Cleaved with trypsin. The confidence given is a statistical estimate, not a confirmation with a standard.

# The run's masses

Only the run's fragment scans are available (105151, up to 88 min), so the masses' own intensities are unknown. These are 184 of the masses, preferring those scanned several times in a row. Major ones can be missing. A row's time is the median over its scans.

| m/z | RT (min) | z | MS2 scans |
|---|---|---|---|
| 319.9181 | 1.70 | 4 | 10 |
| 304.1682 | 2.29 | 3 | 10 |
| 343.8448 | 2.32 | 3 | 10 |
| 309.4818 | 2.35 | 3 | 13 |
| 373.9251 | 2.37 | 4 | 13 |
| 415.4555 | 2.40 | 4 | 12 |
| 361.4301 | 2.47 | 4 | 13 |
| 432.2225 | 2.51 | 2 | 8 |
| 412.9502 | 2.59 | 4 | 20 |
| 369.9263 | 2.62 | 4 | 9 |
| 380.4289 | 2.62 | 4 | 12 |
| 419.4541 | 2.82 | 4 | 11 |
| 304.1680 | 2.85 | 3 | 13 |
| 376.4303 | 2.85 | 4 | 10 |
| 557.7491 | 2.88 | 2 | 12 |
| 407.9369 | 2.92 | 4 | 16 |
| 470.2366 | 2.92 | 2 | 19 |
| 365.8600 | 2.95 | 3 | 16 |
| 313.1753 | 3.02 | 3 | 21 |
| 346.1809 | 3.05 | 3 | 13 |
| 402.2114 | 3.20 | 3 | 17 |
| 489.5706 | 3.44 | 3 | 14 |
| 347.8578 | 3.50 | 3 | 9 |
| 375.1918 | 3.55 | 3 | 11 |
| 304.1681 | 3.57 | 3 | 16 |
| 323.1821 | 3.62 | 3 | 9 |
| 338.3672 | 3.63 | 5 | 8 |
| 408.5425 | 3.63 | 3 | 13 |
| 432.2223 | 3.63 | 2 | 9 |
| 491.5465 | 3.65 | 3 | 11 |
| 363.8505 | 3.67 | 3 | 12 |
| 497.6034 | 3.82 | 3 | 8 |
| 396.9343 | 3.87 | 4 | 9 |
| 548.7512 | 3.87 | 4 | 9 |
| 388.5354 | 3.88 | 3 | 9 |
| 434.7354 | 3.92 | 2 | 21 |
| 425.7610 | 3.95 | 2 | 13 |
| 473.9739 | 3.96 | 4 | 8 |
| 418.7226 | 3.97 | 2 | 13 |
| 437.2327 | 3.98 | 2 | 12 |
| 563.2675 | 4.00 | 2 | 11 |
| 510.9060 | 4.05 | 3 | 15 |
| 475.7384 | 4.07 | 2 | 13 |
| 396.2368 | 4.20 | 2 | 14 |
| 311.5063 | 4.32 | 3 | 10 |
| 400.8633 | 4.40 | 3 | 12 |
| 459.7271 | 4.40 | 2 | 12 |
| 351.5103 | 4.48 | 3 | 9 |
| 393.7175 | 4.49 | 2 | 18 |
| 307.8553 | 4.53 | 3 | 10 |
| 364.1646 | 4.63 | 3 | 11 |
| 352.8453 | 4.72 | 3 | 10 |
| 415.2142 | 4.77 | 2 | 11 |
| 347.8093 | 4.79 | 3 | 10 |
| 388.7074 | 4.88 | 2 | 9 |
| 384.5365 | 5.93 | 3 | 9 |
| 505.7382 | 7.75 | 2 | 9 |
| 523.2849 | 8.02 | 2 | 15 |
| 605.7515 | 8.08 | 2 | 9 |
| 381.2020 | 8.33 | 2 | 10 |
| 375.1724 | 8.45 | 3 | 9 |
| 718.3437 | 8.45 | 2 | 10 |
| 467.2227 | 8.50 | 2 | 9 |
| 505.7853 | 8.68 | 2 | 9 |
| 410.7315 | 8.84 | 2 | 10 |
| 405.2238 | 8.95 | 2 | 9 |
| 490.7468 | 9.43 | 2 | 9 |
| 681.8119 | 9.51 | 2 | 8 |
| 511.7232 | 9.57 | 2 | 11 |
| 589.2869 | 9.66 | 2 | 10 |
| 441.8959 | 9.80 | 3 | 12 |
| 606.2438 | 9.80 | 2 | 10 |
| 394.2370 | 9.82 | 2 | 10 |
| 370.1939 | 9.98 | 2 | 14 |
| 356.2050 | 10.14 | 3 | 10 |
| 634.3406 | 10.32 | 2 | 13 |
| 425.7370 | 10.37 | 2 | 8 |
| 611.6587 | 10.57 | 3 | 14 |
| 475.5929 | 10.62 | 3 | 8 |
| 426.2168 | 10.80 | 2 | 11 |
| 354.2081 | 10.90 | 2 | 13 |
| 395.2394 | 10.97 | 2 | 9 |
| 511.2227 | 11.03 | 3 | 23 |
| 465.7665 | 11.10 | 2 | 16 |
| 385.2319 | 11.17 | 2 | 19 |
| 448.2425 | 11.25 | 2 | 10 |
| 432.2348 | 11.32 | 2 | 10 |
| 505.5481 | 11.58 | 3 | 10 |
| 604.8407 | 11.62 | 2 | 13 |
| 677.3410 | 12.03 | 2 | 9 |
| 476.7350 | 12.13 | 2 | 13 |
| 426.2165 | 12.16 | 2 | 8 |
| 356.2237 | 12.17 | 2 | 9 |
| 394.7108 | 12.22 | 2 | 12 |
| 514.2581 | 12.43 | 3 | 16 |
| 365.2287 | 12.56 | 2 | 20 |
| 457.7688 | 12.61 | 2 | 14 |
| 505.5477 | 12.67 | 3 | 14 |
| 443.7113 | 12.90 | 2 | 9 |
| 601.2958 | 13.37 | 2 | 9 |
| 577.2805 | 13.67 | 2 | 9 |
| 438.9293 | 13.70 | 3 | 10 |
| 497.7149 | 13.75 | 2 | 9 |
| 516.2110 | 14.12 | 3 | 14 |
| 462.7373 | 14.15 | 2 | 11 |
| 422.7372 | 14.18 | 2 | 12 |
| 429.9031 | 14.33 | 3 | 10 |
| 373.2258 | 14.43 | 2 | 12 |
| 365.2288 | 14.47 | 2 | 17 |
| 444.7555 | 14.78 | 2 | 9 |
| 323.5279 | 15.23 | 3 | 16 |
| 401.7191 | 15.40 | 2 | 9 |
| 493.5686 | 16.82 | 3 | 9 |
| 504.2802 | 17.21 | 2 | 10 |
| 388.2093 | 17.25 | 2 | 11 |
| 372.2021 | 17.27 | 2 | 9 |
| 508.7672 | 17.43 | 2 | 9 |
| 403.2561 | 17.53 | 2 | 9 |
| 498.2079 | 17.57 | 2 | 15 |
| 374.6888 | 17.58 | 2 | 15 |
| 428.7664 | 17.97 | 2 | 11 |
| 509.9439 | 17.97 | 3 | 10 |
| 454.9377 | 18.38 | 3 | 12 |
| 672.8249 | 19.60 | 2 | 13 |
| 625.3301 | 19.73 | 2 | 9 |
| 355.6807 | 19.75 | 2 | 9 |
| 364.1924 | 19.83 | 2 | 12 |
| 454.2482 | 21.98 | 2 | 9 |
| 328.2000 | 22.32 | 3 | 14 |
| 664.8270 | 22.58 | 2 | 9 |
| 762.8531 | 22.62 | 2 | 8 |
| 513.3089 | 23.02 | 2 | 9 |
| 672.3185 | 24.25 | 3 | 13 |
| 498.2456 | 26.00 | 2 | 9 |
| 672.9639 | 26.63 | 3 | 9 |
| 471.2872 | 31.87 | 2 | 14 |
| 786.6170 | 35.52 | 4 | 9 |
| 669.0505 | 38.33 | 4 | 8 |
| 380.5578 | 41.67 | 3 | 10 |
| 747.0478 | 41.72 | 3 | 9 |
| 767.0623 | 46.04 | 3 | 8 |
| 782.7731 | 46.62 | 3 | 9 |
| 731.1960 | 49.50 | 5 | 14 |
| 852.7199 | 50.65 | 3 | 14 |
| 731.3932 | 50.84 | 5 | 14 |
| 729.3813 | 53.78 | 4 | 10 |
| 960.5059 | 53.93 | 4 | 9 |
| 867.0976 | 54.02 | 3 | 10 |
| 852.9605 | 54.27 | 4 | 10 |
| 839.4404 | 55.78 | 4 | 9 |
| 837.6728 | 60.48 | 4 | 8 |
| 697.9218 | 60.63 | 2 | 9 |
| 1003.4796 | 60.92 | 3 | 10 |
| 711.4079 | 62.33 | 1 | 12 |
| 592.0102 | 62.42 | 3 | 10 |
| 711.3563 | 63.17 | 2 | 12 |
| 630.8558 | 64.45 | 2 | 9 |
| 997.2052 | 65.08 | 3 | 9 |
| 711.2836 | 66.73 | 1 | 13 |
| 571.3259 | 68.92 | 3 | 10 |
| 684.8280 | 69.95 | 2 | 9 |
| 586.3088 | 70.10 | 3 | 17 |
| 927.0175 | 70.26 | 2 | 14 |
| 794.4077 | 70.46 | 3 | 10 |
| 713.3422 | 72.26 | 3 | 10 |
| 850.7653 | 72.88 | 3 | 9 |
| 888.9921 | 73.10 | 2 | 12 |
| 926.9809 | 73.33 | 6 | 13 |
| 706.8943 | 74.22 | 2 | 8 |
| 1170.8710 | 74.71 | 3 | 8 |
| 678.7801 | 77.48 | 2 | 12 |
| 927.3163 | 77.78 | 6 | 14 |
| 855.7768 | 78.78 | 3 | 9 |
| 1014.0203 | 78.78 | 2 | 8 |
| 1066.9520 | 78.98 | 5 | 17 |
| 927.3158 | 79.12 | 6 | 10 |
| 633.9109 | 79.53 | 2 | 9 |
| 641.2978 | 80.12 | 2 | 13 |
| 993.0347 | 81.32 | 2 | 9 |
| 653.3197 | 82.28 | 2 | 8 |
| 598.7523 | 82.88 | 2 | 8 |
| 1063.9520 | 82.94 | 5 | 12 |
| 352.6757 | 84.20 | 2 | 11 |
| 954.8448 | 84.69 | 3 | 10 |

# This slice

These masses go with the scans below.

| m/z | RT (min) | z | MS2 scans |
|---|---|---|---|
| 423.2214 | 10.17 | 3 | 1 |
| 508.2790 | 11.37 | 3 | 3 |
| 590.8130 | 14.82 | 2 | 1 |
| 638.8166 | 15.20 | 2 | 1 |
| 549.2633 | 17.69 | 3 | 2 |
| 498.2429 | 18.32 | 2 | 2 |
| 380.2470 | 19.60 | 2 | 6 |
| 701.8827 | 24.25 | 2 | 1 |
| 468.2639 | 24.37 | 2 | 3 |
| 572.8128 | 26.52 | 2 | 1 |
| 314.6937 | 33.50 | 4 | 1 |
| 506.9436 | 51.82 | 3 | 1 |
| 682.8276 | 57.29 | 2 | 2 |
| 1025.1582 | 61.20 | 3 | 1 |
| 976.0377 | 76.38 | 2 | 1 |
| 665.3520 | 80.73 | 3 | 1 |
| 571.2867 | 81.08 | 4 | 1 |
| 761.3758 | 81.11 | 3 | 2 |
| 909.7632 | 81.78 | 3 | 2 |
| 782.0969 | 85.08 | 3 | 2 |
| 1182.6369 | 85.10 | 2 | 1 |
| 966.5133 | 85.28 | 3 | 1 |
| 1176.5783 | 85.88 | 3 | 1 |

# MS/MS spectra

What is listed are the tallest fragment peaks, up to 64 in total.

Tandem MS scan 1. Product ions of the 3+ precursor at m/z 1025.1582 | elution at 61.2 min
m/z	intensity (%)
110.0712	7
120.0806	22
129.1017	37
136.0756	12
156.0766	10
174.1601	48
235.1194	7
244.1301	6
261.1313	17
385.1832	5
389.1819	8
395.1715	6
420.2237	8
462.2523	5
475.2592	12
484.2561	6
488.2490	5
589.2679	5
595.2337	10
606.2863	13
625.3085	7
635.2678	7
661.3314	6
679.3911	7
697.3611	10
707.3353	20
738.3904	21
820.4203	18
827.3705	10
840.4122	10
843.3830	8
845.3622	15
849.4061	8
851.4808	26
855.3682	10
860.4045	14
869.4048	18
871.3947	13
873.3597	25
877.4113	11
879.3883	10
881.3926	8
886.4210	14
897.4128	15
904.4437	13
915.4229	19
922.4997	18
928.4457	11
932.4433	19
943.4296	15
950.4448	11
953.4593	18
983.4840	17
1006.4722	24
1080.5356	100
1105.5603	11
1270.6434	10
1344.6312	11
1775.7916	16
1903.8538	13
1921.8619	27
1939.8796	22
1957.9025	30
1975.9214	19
Interpreted peaks:
ion	m/z
immonium H	110.0712
immonium F	120.0806
y1-H2O	129.1017
immonium Y	136.0756
b2	235.1194
y3	420.2237
b4	462.2523
internal PNIY	488.2490
y5-NH3	589.2679
y5	606.2863
b5	625.3085
y6	707.3353
b6	738.3904
y7	820.4203
b7	851.4808
b8	922.4997
y8	983.4840
y9	1080.5356
b11-H2O	1105.5603
b12	1270.6434
y11	1344.6312
b19-H2O	1975.9214
Assignment: HPNIYLIAGSGFGSAEDTYPYLTGEWSK
ID confidence: secure

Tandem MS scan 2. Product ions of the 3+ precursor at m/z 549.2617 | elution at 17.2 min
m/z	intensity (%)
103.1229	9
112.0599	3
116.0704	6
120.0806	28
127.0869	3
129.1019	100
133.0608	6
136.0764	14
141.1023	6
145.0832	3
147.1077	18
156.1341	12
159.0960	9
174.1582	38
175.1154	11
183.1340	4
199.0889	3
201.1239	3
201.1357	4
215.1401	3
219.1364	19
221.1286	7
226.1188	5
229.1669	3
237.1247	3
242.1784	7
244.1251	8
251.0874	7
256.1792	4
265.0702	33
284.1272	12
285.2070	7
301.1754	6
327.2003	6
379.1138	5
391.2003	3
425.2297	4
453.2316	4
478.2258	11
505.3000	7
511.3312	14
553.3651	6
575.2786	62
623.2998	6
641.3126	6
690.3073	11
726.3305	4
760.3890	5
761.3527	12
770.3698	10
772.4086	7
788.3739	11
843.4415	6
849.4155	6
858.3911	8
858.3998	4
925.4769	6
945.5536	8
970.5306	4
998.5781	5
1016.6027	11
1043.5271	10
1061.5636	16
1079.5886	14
Interpreted peaks:
ion	m/z
immonium F	120.0806
a2	141.1023
internal PAD	284.1272
y3	391.2003
a4	425.2297
b4	453.2316
y4	478.2258
y5	575.2786
b6-H2O	623.2998
b6	641.3126
y6	690.3073
y7	761.3527
b7-H2O	770.3698
b7	788.3739
y8	858.3911
Assignment: PAFHSTFPADPSTDR
ID confidence: probable

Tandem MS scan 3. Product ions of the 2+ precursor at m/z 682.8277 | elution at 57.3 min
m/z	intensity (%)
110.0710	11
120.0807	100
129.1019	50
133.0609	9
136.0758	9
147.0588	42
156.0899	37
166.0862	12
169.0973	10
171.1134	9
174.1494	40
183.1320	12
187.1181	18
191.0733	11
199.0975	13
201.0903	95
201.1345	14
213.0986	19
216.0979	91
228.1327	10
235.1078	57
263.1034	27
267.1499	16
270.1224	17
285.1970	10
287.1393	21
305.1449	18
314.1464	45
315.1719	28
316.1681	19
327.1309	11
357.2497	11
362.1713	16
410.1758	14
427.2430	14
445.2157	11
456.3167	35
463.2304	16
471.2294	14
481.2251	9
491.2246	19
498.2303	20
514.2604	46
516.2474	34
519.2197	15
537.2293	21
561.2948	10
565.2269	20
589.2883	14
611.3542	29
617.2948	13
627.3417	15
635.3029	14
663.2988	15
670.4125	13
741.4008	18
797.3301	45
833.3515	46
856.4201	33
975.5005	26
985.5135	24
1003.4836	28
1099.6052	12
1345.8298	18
Interpreted peaks:
ion	m/z
immonium H	110.0710
immonium F	120.0807
y2	213.0986
y3	314.1464
b3	362.1713
b4-H2O	491.2246
y5	514.2604
y6	627.3417
y7	741.4008
y8	856.4201
y9	1003.4836
Assignment: VDFFDNISITGH
ID confidence: secure

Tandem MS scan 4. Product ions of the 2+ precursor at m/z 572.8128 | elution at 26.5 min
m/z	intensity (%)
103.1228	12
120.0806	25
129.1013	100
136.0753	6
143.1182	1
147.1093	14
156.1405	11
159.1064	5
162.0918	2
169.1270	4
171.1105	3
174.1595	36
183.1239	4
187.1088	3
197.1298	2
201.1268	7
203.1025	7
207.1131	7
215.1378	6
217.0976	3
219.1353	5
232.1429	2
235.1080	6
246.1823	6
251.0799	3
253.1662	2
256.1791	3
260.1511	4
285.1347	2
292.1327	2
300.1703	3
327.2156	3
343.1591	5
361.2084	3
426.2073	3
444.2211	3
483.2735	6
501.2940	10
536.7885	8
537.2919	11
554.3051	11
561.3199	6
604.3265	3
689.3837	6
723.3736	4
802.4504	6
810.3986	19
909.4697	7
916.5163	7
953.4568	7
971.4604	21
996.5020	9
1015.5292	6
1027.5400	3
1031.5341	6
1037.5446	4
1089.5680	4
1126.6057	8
Interpreted peaks:
ion	m/z
y1-H2O	129.1013
a2	201.1268
y2	246.1823
b3	343.1591
y3	361.2084
y5	561.3199
y6	689.3837
y8	916.5163
y9	1031.5341
Assignment: LDNLQSLDVK
ID confidence: probable

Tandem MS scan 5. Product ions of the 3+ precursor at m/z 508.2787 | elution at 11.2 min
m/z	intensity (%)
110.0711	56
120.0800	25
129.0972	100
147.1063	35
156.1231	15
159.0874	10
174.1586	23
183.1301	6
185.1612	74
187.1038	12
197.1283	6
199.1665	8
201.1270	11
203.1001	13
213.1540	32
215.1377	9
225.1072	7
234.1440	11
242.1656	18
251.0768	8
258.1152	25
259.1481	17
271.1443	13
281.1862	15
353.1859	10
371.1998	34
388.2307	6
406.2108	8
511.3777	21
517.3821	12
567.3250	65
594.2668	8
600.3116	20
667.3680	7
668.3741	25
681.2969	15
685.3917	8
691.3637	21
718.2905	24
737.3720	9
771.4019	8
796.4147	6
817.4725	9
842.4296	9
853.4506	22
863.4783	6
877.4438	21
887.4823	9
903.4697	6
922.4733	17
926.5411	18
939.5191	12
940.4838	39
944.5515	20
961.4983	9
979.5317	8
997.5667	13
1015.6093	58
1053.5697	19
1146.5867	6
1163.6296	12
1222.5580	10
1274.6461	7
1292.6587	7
Interpreted peaks:
ion	m/z
immonium H	110.0711
a2	185.1612
y2	234.1440
y3	371.1998
y5	567.3250
y6	668.3741
y8	853.4506
y9-H2O	922.4733
y9	940.4838
b10	1053.5697
y11-H2O	1163.6296
y12-H2O	1292.6587
Assignment: VLEQLSGQTPVHSK
ID confidence: secure

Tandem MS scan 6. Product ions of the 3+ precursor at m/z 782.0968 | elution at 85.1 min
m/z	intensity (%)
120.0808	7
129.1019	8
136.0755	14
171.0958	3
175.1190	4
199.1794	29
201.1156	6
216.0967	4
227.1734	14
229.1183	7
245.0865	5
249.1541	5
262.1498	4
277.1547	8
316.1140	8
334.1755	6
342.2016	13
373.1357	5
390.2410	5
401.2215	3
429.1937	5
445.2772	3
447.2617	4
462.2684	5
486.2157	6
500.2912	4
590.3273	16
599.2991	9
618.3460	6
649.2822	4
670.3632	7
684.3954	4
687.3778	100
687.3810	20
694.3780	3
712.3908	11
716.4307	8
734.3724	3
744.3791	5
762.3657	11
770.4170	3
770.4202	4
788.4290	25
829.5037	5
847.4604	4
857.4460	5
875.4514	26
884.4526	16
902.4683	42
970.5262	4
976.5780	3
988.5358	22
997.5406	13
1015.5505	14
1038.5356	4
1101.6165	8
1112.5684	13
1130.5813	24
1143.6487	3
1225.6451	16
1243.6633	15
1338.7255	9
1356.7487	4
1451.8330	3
Interpreted peaks:
ion	m/z
immonium Y	136.0755
y1	175.1190
a2	199.1794
internal NT	216.0967
b2	227.1734
internal LD	229.1183
y2	262.1498
internal IY	277.1547
internal DEA	316.1140
internal GIY	334.1755
b3	342.2016
internal DEAG	373.1357
internal IYL	390.2410
internal GIYL	447.2617
y4	462.2684
y6	590.3273
b6	599.2991
a7	684.3954
y7	687.3778
b7-H2O	694.3780
b7	712.3908
y8-H2O	770.4170
y8	788.4290
a8	847.4604
b8-H2O	857.4460
b8	875.4514
y9-H2O	884.4526
y9	902.4683
b9-H2O	970.5262
b9	988.5358
y10-H2O	997.5406
y10	1015.5505
b10	1101.6165
y11-H2O	1112.5684
y11	1130.5813
y12-H2O	1225.6451
y12	1243.6633
y13-H2O	1338.7255
y13	1356.7487
y14-H2O	1451.8330
Assignment: LLDEAGIYLILDLNTPGASISR
ID confidence: secure

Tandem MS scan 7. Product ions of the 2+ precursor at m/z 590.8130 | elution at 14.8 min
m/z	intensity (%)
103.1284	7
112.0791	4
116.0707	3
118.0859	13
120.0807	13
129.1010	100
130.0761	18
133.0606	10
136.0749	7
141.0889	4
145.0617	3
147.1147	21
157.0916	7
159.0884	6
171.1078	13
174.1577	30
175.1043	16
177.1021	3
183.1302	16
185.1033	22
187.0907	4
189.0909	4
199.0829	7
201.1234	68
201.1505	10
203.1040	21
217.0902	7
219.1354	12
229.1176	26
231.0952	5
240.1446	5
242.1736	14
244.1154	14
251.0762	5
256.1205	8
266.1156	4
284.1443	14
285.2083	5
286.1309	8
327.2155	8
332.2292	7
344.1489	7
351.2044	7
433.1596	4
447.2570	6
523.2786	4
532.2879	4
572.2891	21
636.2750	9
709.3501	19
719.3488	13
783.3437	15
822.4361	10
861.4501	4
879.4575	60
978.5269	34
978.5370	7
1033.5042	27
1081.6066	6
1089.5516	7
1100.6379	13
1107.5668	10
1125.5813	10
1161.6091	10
Interpreted peaks:
ion	m/z
immonium F	120.0807
y1-H2O	129.1010
y1	147.1147
b2	203.1040
y3	332.2292
y4	447.2570
y6	709.3501
y7	822.4361
y8-H2O	861.4501
y8	879.4575
y9	978.5269
Assignment: TTVGLFDDGKK
ID confidence: secure

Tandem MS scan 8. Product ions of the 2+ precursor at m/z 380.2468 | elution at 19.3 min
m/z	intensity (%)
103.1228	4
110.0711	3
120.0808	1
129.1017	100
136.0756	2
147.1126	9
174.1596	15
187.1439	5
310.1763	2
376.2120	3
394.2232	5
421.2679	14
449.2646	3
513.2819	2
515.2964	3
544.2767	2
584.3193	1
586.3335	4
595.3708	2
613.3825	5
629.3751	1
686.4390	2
Interpreted peaks: no ion series assigned
Assignment: unidentified

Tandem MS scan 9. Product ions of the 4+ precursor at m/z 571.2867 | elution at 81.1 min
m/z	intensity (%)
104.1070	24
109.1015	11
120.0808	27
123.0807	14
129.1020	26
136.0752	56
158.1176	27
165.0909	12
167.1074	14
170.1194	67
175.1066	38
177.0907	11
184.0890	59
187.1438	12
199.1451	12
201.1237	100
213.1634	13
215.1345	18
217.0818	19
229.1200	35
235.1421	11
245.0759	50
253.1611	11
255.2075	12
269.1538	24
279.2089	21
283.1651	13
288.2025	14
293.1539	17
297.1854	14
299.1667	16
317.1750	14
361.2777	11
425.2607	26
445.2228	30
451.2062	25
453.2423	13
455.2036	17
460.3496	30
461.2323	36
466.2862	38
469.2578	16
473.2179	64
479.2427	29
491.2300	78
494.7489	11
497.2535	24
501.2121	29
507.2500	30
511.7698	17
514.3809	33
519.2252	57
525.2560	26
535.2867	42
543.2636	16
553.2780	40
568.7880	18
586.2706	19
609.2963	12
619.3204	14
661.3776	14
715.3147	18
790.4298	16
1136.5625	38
Interpreted peaks:
ion	m/z
immonium Y	136.0752
a2	201.1237
b2	229.1200
y2	288.2025
y3	425.2607
y7++	461.2323
y8++	511.7698
y9++	568.7880
b5	586.2706
y5	661.3776
y6	790.4298
y9	1136.5625
Assignment: DLDEILANYVNTMEHVHLR
ID confidence: secure

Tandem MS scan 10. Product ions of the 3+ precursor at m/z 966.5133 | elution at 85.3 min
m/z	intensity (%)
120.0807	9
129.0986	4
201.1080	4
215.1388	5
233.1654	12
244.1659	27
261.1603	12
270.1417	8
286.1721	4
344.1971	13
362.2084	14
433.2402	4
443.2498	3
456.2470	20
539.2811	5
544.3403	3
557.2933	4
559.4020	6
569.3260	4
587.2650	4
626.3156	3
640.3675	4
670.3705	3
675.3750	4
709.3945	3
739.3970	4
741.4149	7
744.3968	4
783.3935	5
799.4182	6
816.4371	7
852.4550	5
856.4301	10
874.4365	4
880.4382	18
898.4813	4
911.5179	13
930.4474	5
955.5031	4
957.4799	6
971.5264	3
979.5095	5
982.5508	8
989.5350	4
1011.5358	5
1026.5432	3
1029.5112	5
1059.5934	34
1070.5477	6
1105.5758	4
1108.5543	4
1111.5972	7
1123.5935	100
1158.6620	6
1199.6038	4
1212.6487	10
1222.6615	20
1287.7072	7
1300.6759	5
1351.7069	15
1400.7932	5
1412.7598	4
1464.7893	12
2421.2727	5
Interpreted peaks:
ion	m/z
y5	670.3705
b8-H2O	739.3970
b14++	741.4149
y19++	1070.5477
b22-NH3++	1105.5758
y11-H2O	1199.6038
b12	1212.6487
b13-NH3	1351.7069
b14-NH3	1464.7893
Assignment: TSGGLVLEEGRLRLTPSASSQSSIWHK as its M+1 isotope
ID confidence: uncertain

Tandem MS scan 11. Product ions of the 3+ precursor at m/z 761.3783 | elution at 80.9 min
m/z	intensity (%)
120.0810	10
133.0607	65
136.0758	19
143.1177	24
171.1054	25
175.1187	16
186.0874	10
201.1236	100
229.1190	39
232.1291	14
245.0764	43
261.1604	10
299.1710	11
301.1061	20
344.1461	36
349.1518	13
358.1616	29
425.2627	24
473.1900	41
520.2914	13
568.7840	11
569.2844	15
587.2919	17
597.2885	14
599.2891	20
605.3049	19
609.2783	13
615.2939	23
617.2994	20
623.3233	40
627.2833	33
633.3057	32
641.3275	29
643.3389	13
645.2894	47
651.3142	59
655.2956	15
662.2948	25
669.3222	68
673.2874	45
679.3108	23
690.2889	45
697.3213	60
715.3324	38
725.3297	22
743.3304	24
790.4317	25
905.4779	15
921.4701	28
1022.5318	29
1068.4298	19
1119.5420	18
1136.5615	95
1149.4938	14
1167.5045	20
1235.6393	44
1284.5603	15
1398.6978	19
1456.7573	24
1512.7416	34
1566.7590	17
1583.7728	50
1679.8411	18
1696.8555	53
The same neutral mass as scan 9, at another charge and at about the same time. Recurring here: that scan's b2, y3, y6, y9 and y9++.
Interpreted peaks:
ion	m/z
immonium Y	136.0758
y1	175.1187
a2	201.1236
b2	229.1190
internal LAN	299.1710
b3	344.1461
internal ANY	349.1518
internal LDE	358.1616
y3	425.2627
b4	473.1900
y9++	568.7840
y9++ isotope	569.2844
y6	790.4317
y15++	905.4779
y7	921.4701
y8	1022.5318
y9-NH3	1119.5420
y9	1136.5615
y10	1235.6393
y11	1398.6978
y12	1512.7416
y13-NH3	1566.7590
y13	1583.7728
y14-NH3	1679.8411
y14	1696.8555
Assignment: DLDEILANYVNTMEHVHLR
ID confidence: secure

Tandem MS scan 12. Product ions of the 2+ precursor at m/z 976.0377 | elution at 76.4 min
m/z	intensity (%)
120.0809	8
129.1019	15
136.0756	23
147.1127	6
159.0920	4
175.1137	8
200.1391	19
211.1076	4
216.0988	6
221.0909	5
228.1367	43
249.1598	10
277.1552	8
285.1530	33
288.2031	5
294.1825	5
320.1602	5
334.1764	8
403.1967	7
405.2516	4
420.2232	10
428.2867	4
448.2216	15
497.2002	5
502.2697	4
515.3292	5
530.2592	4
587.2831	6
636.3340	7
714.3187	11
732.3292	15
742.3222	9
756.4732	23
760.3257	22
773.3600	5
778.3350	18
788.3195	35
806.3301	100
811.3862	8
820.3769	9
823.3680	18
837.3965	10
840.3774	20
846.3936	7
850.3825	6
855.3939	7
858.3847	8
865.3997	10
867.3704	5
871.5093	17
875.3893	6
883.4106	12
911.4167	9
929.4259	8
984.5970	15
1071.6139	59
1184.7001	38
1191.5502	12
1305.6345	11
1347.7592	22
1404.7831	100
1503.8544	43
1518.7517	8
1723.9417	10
Interpreted peaks:
ion	m/z
immonium Y	136.0756
a2	200.1391
b2-NH3	211.1076
internal GY	221.0909
b2	228.1367
internal YL-CO	249.1598
internal YL	277.1552
b3	285.1530
y2	288.2031
internal GYV	320.1602
internal LGY	334.1764
a4	420.2232
b4	448.2216
y4	515.3292
b5-NH3	530.2592
b6-NH3	587.2831
y6	756.4732
y7	871.5093
y8	984.5970
y9	1071.6139
y10	1184.7001
b12-H2O	1305.6345
y11	1347.7592
y12	1404.7831
y13	1503.8544
y15	1723.9417
Assignment: NLGYVGYLSLDQINLLR
ID confidence: secure

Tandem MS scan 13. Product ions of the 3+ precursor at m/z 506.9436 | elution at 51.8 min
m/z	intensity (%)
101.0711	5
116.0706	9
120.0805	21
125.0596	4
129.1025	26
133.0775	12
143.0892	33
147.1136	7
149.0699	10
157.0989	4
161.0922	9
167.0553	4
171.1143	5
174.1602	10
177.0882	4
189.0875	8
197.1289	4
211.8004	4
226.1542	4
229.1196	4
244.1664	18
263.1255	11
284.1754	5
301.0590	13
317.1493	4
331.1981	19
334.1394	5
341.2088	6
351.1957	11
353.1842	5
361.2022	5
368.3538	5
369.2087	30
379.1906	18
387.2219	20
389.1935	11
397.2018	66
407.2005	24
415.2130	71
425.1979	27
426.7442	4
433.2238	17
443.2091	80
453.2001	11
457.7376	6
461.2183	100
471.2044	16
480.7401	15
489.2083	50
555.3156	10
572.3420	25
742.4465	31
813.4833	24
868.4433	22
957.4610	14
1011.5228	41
Interpreted peaks:
ion	m/z
immonium Q	101.0711
immonium F	120.0805
y1-H2O	129.1025
y1	147.1136
y3-H2O++	157.0989
a2	161.0922
b2	189.0875
y2-H2O	226.1542
y2	244.1664
y3	331.1981
y5-NH3	555.3156
y5	572.3420
y7	742.4465
y8	813.4833
Assignment: STIFDAAAGIQLSPK
ID confidence: secure

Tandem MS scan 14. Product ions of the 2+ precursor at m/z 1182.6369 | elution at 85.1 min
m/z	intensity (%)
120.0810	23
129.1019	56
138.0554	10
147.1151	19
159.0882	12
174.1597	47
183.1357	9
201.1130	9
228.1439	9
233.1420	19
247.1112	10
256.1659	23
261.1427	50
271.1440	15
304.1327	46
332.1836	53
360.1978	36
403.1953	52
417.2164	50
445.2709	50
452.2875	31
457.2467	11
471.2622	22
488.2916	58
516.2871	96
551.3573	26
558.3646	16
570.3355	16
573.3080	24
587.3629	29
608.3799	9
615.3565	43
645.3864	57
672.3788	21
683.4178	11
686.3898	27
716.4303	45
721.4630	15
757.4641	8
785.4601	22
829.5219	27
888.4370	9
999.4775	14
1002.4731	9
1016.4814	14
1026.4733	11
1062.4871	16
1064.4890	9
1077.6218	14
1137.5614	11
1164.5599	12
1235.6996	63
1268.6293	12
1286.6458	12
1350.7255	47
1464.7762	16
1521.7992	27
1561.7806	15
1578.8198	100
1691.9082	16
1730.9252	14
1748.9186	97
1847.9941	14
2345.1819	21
Interpreted peaks:
ion	m/z
immonium F	120.0810
a2	129.1019
y1	147.1151
internal VM[+15.9949]	247.1112
b3	256.1659
internal GVM[+15.9949]	304.1327
internal VM[+15.9949]L	360.1978
b4	403.1953
internal GVM[+15.9949]L	417.2164
y4	445.2709
b5-CH4SO	452.2875
a5	488.2916
b5	516.2871
b6-CH4SO	551.3573
y5	558.3646
a6	587.3629
b7-CH4SO	608.3799
b6	615.3565
y6	645.3864
b7	672.3788
y7	716.4303
b8-CH4SO	721.4630
a8	757.4641
b8	785.4601
y8	829.5219
y10	1077.6218
y12	1235.6996
b14-H2O	1268.6293
b14	1286.6458
y13	1350.7255
y14	1464.7762
y15	1521.7992
y16-NH3	1561.7806
y16	1578.8198
y17	1691.9082
y18-H2O	1730.9252
y18	1748.9186
y19	1847.9941
Assignment: VGVM[+15.9949]LVGLGGNN[+0.9840]GTTFLASILANK as its M+1 isotope
ID confidence: probable

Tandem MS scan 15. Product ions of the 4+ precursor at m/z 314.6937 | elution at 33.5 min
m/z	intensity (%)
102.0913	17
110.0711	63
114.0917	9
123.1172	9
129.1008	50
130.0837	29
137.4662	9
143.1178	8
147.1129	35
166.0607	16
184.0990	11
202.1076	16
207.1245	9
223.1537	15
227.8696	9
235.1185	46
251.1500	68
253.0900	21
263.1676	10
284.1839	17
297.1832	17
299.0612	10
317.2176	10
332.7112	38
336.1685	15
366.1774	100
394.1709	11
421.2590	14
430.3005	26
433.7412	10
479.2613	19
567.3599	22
Interpreted peaks:
ion	m/z
immonium H	110.0711
y1-H2O	129.1008
y1-NH3	130.0837
y1	147.1129
internal PH-CO	207.1245
a2	223.1537
internal PH	235.1185
b2	251.1500
y5++	284.1839
y3	317.2176
y6++	332.7112
b3	366.1774
y4	430.3005
b4	479.2613
y5	567.3599
Assignment: LHDILPHLGIK
ID confidence: secure

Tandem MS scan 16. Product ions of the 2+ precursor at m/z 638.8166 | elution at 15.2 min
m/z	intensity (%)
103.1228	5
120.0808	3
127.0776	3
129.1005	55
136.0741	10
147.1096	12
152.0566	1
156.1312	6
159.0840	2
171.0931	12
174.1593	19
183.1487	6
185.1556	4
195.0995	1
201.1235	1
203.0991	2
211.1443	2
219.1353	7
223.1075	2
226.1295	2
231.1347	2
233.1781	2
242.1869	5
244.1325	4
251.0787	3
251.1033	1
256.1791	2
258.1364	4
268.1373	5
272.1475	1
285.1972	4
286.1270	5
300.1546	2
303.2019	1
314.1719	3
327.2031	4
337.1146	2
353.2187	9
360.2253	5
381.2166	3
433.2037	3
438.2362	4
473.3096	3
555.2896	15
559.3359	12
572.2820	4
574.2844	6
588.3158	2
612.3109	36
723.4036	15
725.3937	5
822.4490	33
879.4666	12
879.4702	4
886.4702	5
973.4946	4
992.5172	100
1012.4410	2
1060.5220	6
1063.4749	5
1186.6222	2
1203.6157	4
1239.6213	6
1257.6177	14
Interpreted peaks:
ion	m/z
y1-H2O	129.1005
immonium Y	136.0741
y3	303.2019
y4	360.2253
y5	473.3096
y11++	574.2844
y7	723.4036
y8	886.4702
y9	973.4946
b10-H2O	1012.4410
y10	1060.5220
Assignment: QSSSYSYIGGVK as its M+1 isotope
ID confidence: probable

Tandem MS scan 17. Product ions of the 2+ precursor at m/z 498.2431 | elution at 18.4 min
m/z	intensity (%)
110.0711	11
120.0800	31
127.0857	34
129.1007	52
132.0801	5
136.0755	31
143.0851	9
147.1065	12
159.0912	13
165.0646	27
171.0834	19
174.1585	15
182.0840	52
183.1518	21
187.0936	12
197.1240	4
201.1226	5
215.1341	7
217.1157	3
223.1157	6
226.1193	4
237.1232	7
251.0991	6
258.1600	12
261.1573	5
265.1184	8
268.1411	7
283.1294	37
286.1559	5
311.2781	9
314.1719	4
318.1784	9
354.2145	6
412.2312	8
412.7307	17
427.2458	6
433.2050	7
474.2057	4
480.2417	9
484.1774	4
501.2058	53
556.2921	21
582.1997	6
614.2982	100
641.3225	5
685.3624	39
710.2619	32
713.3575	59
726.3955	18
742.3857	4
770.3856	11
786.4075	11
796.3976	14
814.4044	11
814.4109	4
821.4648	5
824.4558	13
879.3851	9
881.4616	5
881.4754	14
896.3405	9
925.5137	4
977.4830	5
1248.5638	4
Interpreted peaks:
ion	m/z
immonium Y	136.0755
y1	182.0840
y2-H2O	265.1184
y2	283.1294
b4-NH3	484.1774
b4	501.2058
b5	614.2982
a6	685.3624
b6	713.3575
a7	786.4075
b7-H2O	796.3976
b7	814.4044
Assignment: DRNDIVTY
ID confidence: uncertain
Not ruled out: DRNDLVTY, uncertain

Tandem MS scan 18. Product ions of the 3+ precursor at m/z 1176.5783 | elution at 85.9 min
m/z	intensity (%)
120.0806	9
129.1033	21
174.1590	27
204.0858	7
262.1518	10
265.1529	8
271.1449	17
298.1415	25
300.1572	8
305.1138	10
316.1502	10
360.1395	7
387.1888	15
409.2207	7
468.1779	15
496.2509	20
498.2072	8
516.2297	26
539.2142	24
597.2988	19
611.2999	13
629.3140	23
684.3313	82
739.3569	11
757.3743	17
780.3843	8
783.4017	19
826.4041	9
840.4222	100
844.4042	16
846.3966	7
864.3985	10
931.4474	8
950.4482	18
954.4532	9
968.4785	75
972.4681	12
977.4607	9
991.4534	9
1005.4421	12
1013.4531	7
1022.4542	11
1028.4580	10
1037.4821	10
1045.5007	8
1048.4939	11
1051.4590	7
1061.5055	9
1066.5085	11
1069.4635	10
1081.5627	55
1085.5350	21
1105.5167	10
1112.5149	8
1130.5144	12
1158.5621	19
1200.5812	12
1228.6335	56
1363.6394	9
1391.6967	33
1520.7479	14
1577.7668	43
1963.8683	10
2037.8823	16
Interpreted peaks:
ion	m/z
immonium F	120.0806
y2	262.1518
b3-H2O	298.1415
internal VAE	300.1572
b3	316.1502
internal TEE	360.1395
b4	387.1888
y3	409.2207
y4	496.2509
b5	516.2297
y5	597.2988
b6-H2O	611.2999
b6	629.3140
y6	684.3313
b7-H2O	739.3569
b7	757.3743
y14-H2O++	780.3843
y7	783.4017
b8-H2O	826.4041
y8	840.4222
b8	844.4042
b9-H2O	954.4532
y9	968.4785
b9	972.4681
y10	1081.5627
b11	1200.5812
y11	1228.6335
b12	1363.6394
y12	1391.6967
y13	1520.7479
b14	1577.7668
Assignment: DTVAELQSQLDYLTEELGEYFIQGVSTSFSR as its M+2 isotope
ID confidence: probable

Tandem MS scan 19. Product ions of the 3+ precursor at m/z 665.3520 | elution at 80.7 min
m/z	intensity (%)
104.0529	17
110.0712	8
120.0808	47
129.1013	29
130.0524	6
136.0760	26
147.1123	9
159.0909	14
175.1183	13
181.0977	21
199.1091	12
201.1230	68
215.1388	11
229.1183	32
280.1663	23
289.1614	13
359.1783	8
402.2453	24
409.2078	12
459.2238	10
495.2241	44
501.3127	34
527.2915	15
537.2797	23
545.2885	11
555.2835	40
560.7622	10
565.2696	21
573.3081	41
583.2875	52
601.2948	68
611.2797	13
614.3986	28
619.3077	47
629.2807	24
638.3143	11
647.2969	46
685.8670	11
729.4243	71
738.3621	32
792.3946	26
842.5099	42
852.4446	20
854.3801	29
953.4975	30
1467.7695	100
Interpreted peaks:
ion	m/z
immonium M	104.0529
y1	175.1183
a2	201.1230
b2	229.1183
y2	289.1614
y3	402.2453
b4-H2O	409.2078
y4	501.3127
y5	614.3986
y6	729.4243
y7	842.5099
y13	1467.7695
Assignment: DIPTVPPANDMLDIVLNR as its M+1 isotope
ID confidence: secure

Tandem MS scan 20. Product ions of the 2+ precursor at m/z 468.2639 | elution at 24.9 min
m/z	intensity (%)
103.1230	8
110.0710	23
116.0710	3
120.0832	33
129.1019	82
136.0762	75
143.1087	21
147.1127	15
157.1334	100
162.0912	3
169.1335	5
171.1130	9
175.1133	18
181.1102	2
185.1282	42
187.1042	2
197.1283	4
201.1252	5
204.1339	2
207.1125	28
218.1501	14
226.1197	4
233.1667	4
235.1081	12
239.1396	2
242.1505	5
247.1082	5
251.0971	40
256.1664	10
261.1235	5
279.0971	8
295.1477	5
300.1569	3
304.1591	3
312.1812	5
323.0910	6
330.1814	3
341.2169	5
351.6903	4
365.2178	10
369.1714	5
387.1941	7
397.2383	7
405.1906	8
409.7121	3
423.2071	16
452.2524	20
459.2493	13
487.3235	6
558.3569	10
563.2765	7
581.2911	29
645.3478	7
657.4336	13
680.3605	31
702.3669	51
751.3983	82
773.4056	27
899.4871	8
Interpreted peaks:
ion	m/z
immonium F	120.0832
y1-H2O	129.1019
y1	147.1127
a2	157.1334
internal AV	171.1130
b2	185.1282
y2-NH3	201.1252
internal SF-CO	207.1125
y2	218.1501
internal SF	235.1081
b3	256.1664
internal AVE	300.1569
y3	365.2178
y4	452.2524
y5-H2O	563.2765
y5	581.2911
y6	680.3605
y7	751.3983
Assignment: ALAVESFAK
ID confidence: secure

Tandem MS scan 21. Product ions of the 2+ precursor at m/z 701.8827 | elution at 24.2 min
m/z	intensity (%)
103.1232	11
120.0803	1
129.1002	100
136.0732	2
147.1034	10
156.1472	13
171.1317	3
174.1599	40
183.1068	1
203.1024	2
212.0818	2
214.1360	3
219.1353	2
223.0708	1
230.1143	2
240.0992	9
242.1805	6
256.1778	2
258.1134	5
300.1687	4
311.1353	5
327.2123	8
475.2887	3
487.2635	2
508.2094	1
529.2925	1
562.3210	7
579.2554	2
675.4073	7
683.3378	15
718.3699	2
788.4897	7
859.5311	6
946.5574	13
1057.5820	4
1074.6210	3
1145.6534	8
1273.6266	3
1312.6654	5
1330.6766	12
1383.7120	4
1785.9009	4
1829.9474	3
Interpreted peaks:
ion	m/z
a2	230.1143
b2-H2O	240.0992
b2	258.1134
b3-H2O	311.1353
y4	475.2887
y10-NH3++	529.2925
y5	562.3210
y6	675.4073
y7	788.4897
y8	859.5311
y9	946.5574
y10-NH3	1057.5820
y10	1074.6210
y11	1145.6534
Assignment: EQAQSALLSSQLK
ID confidence: secure

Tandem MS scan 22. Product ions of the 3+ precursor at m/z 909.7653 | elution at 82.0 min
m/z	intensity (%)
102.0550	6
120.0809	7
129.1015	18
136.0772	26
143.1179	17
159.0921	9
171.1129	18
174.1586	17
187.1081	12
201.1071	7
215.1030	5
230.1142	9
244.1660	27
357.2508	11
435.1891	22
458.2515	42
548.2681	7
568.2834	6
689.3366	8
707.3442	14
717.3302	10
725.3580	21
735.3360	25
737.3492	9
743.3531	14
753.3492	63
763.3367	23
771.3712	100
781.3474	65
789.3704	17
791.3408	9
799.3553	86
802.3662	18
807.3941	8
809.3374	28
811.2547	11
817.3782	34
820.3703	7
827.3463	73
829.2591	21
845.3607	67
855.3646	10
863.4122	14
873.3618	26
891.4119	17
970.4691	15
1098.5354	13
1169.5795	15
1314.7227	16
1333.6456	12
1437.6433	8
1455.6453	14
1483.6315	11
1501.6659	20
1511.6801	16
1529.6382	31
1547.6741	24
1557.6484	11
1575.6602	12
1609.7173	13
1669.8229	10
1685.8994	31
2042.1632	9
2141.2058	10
Interpreted peaks: no ion series assigned
Assignment: unidentified
Seems to contain ions of: DVYGIAWASNWQYAQQAPTDPWR (3+), giving b2 215.1030, b4 435.1891, y3 458.2515, b5 548.2681, y8 970.4691, y9 1098.5354

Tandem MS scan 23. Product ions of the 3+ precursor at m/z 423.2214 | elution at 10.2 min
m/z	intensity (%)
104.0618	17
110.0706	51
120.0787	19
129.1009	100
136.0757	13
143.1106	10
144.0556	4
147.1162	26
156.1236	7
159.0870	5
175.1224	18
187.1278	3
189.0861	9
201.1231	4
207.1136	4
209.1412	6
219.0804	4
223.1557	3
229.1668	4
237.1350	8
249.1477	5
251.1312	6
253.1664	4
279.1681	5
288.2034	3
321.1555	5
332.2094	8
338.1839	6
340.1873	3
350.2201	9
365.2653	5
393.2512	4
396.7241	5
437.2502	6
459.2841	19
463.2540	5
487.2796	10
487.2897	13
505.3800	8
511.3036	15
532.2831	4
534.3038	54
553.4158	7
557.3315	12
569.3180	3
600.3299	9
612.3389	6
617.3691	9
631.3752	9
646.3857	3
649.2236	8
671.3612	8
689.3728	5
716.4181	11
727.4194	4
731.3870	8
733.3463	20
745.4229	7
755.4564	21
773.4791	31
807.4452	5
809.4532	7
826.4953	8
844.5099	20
Interpreted peaks:
ion	m/z
immonium H	110.0706
immonium Y	136.0757
y1	175.1224
a2	209.1412
b2	237.1350
y2-NH3	321.1555
b3-H2O	332.2094
y2	338.1839
b3	350.2201
y3	437.2502
a4	459.2841
b4	487.2796
y4	534.3038
b6	733.3463
Assignment: HVLHMDPVYR as its M+1 isotope
ID confidence: secure

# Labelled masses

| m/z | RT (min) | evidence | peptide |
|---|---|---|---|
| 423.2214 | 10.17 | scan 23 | HVLHMDPVYR as its M+1 isotope |
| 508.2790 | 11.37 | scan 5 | VLEQLSGQTPVHSK |
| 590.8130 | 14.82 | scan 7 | TTVGLFDDGKK |
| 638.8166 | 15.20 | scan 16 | QSSSYSYIGGVK as its M+1 isotope |
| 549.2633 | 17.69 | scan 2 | PAFHSTFPADPSTDR |
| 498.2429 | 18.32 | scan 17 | DRNDIVTY (I or L uncertain) |
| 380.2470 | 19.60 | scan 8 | unassigned |
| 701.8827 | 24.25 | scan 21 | EQAQSALLSSQLK |
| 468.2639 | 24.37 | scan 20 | ALAVESFAK |
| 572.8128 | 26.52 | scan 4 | LDNLQSLDVK |
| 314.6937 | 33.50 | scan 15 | LHDILPHLGIK |
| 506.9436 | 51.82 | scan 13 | STIFDAAAGIQLSPK |
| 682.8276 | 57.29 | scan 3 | VDFFDNISITGH |
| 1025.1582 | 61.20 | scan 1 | HPNIYLIAGSGFGSAEDTYPYLTGEWSK |
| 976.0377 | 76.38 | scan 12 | NLGYVGYLSLDQINLLR |
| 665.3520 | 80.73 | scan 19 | DIPTVPPANDMLDIVLNR as its M+1 isotope |
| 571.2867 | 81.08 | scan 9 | DLDEILANYVNTMEHVHLR |
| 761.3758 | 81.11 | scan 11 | DLDEILANYVNTMEHVHLR |
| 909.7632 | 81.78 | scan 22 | unassigned |
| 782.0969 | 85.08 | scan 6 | LLDEAGIYLILDLNTPGASISR |
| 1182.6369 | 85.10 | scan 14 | VGVM[+15.9949]LVGLGGNN[+0.9840]GTTFLASILANK as its M+1 isotope |
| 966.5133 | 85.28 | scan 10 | TSGGLVLEEGRLRLTPSASSQSSIWHK as its M+1 isotope (uncertain) |
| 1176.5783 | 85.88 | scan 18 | DTVAELQSQLDYLTEELGEYFIQGVSTSFSR as its M+2 isotope |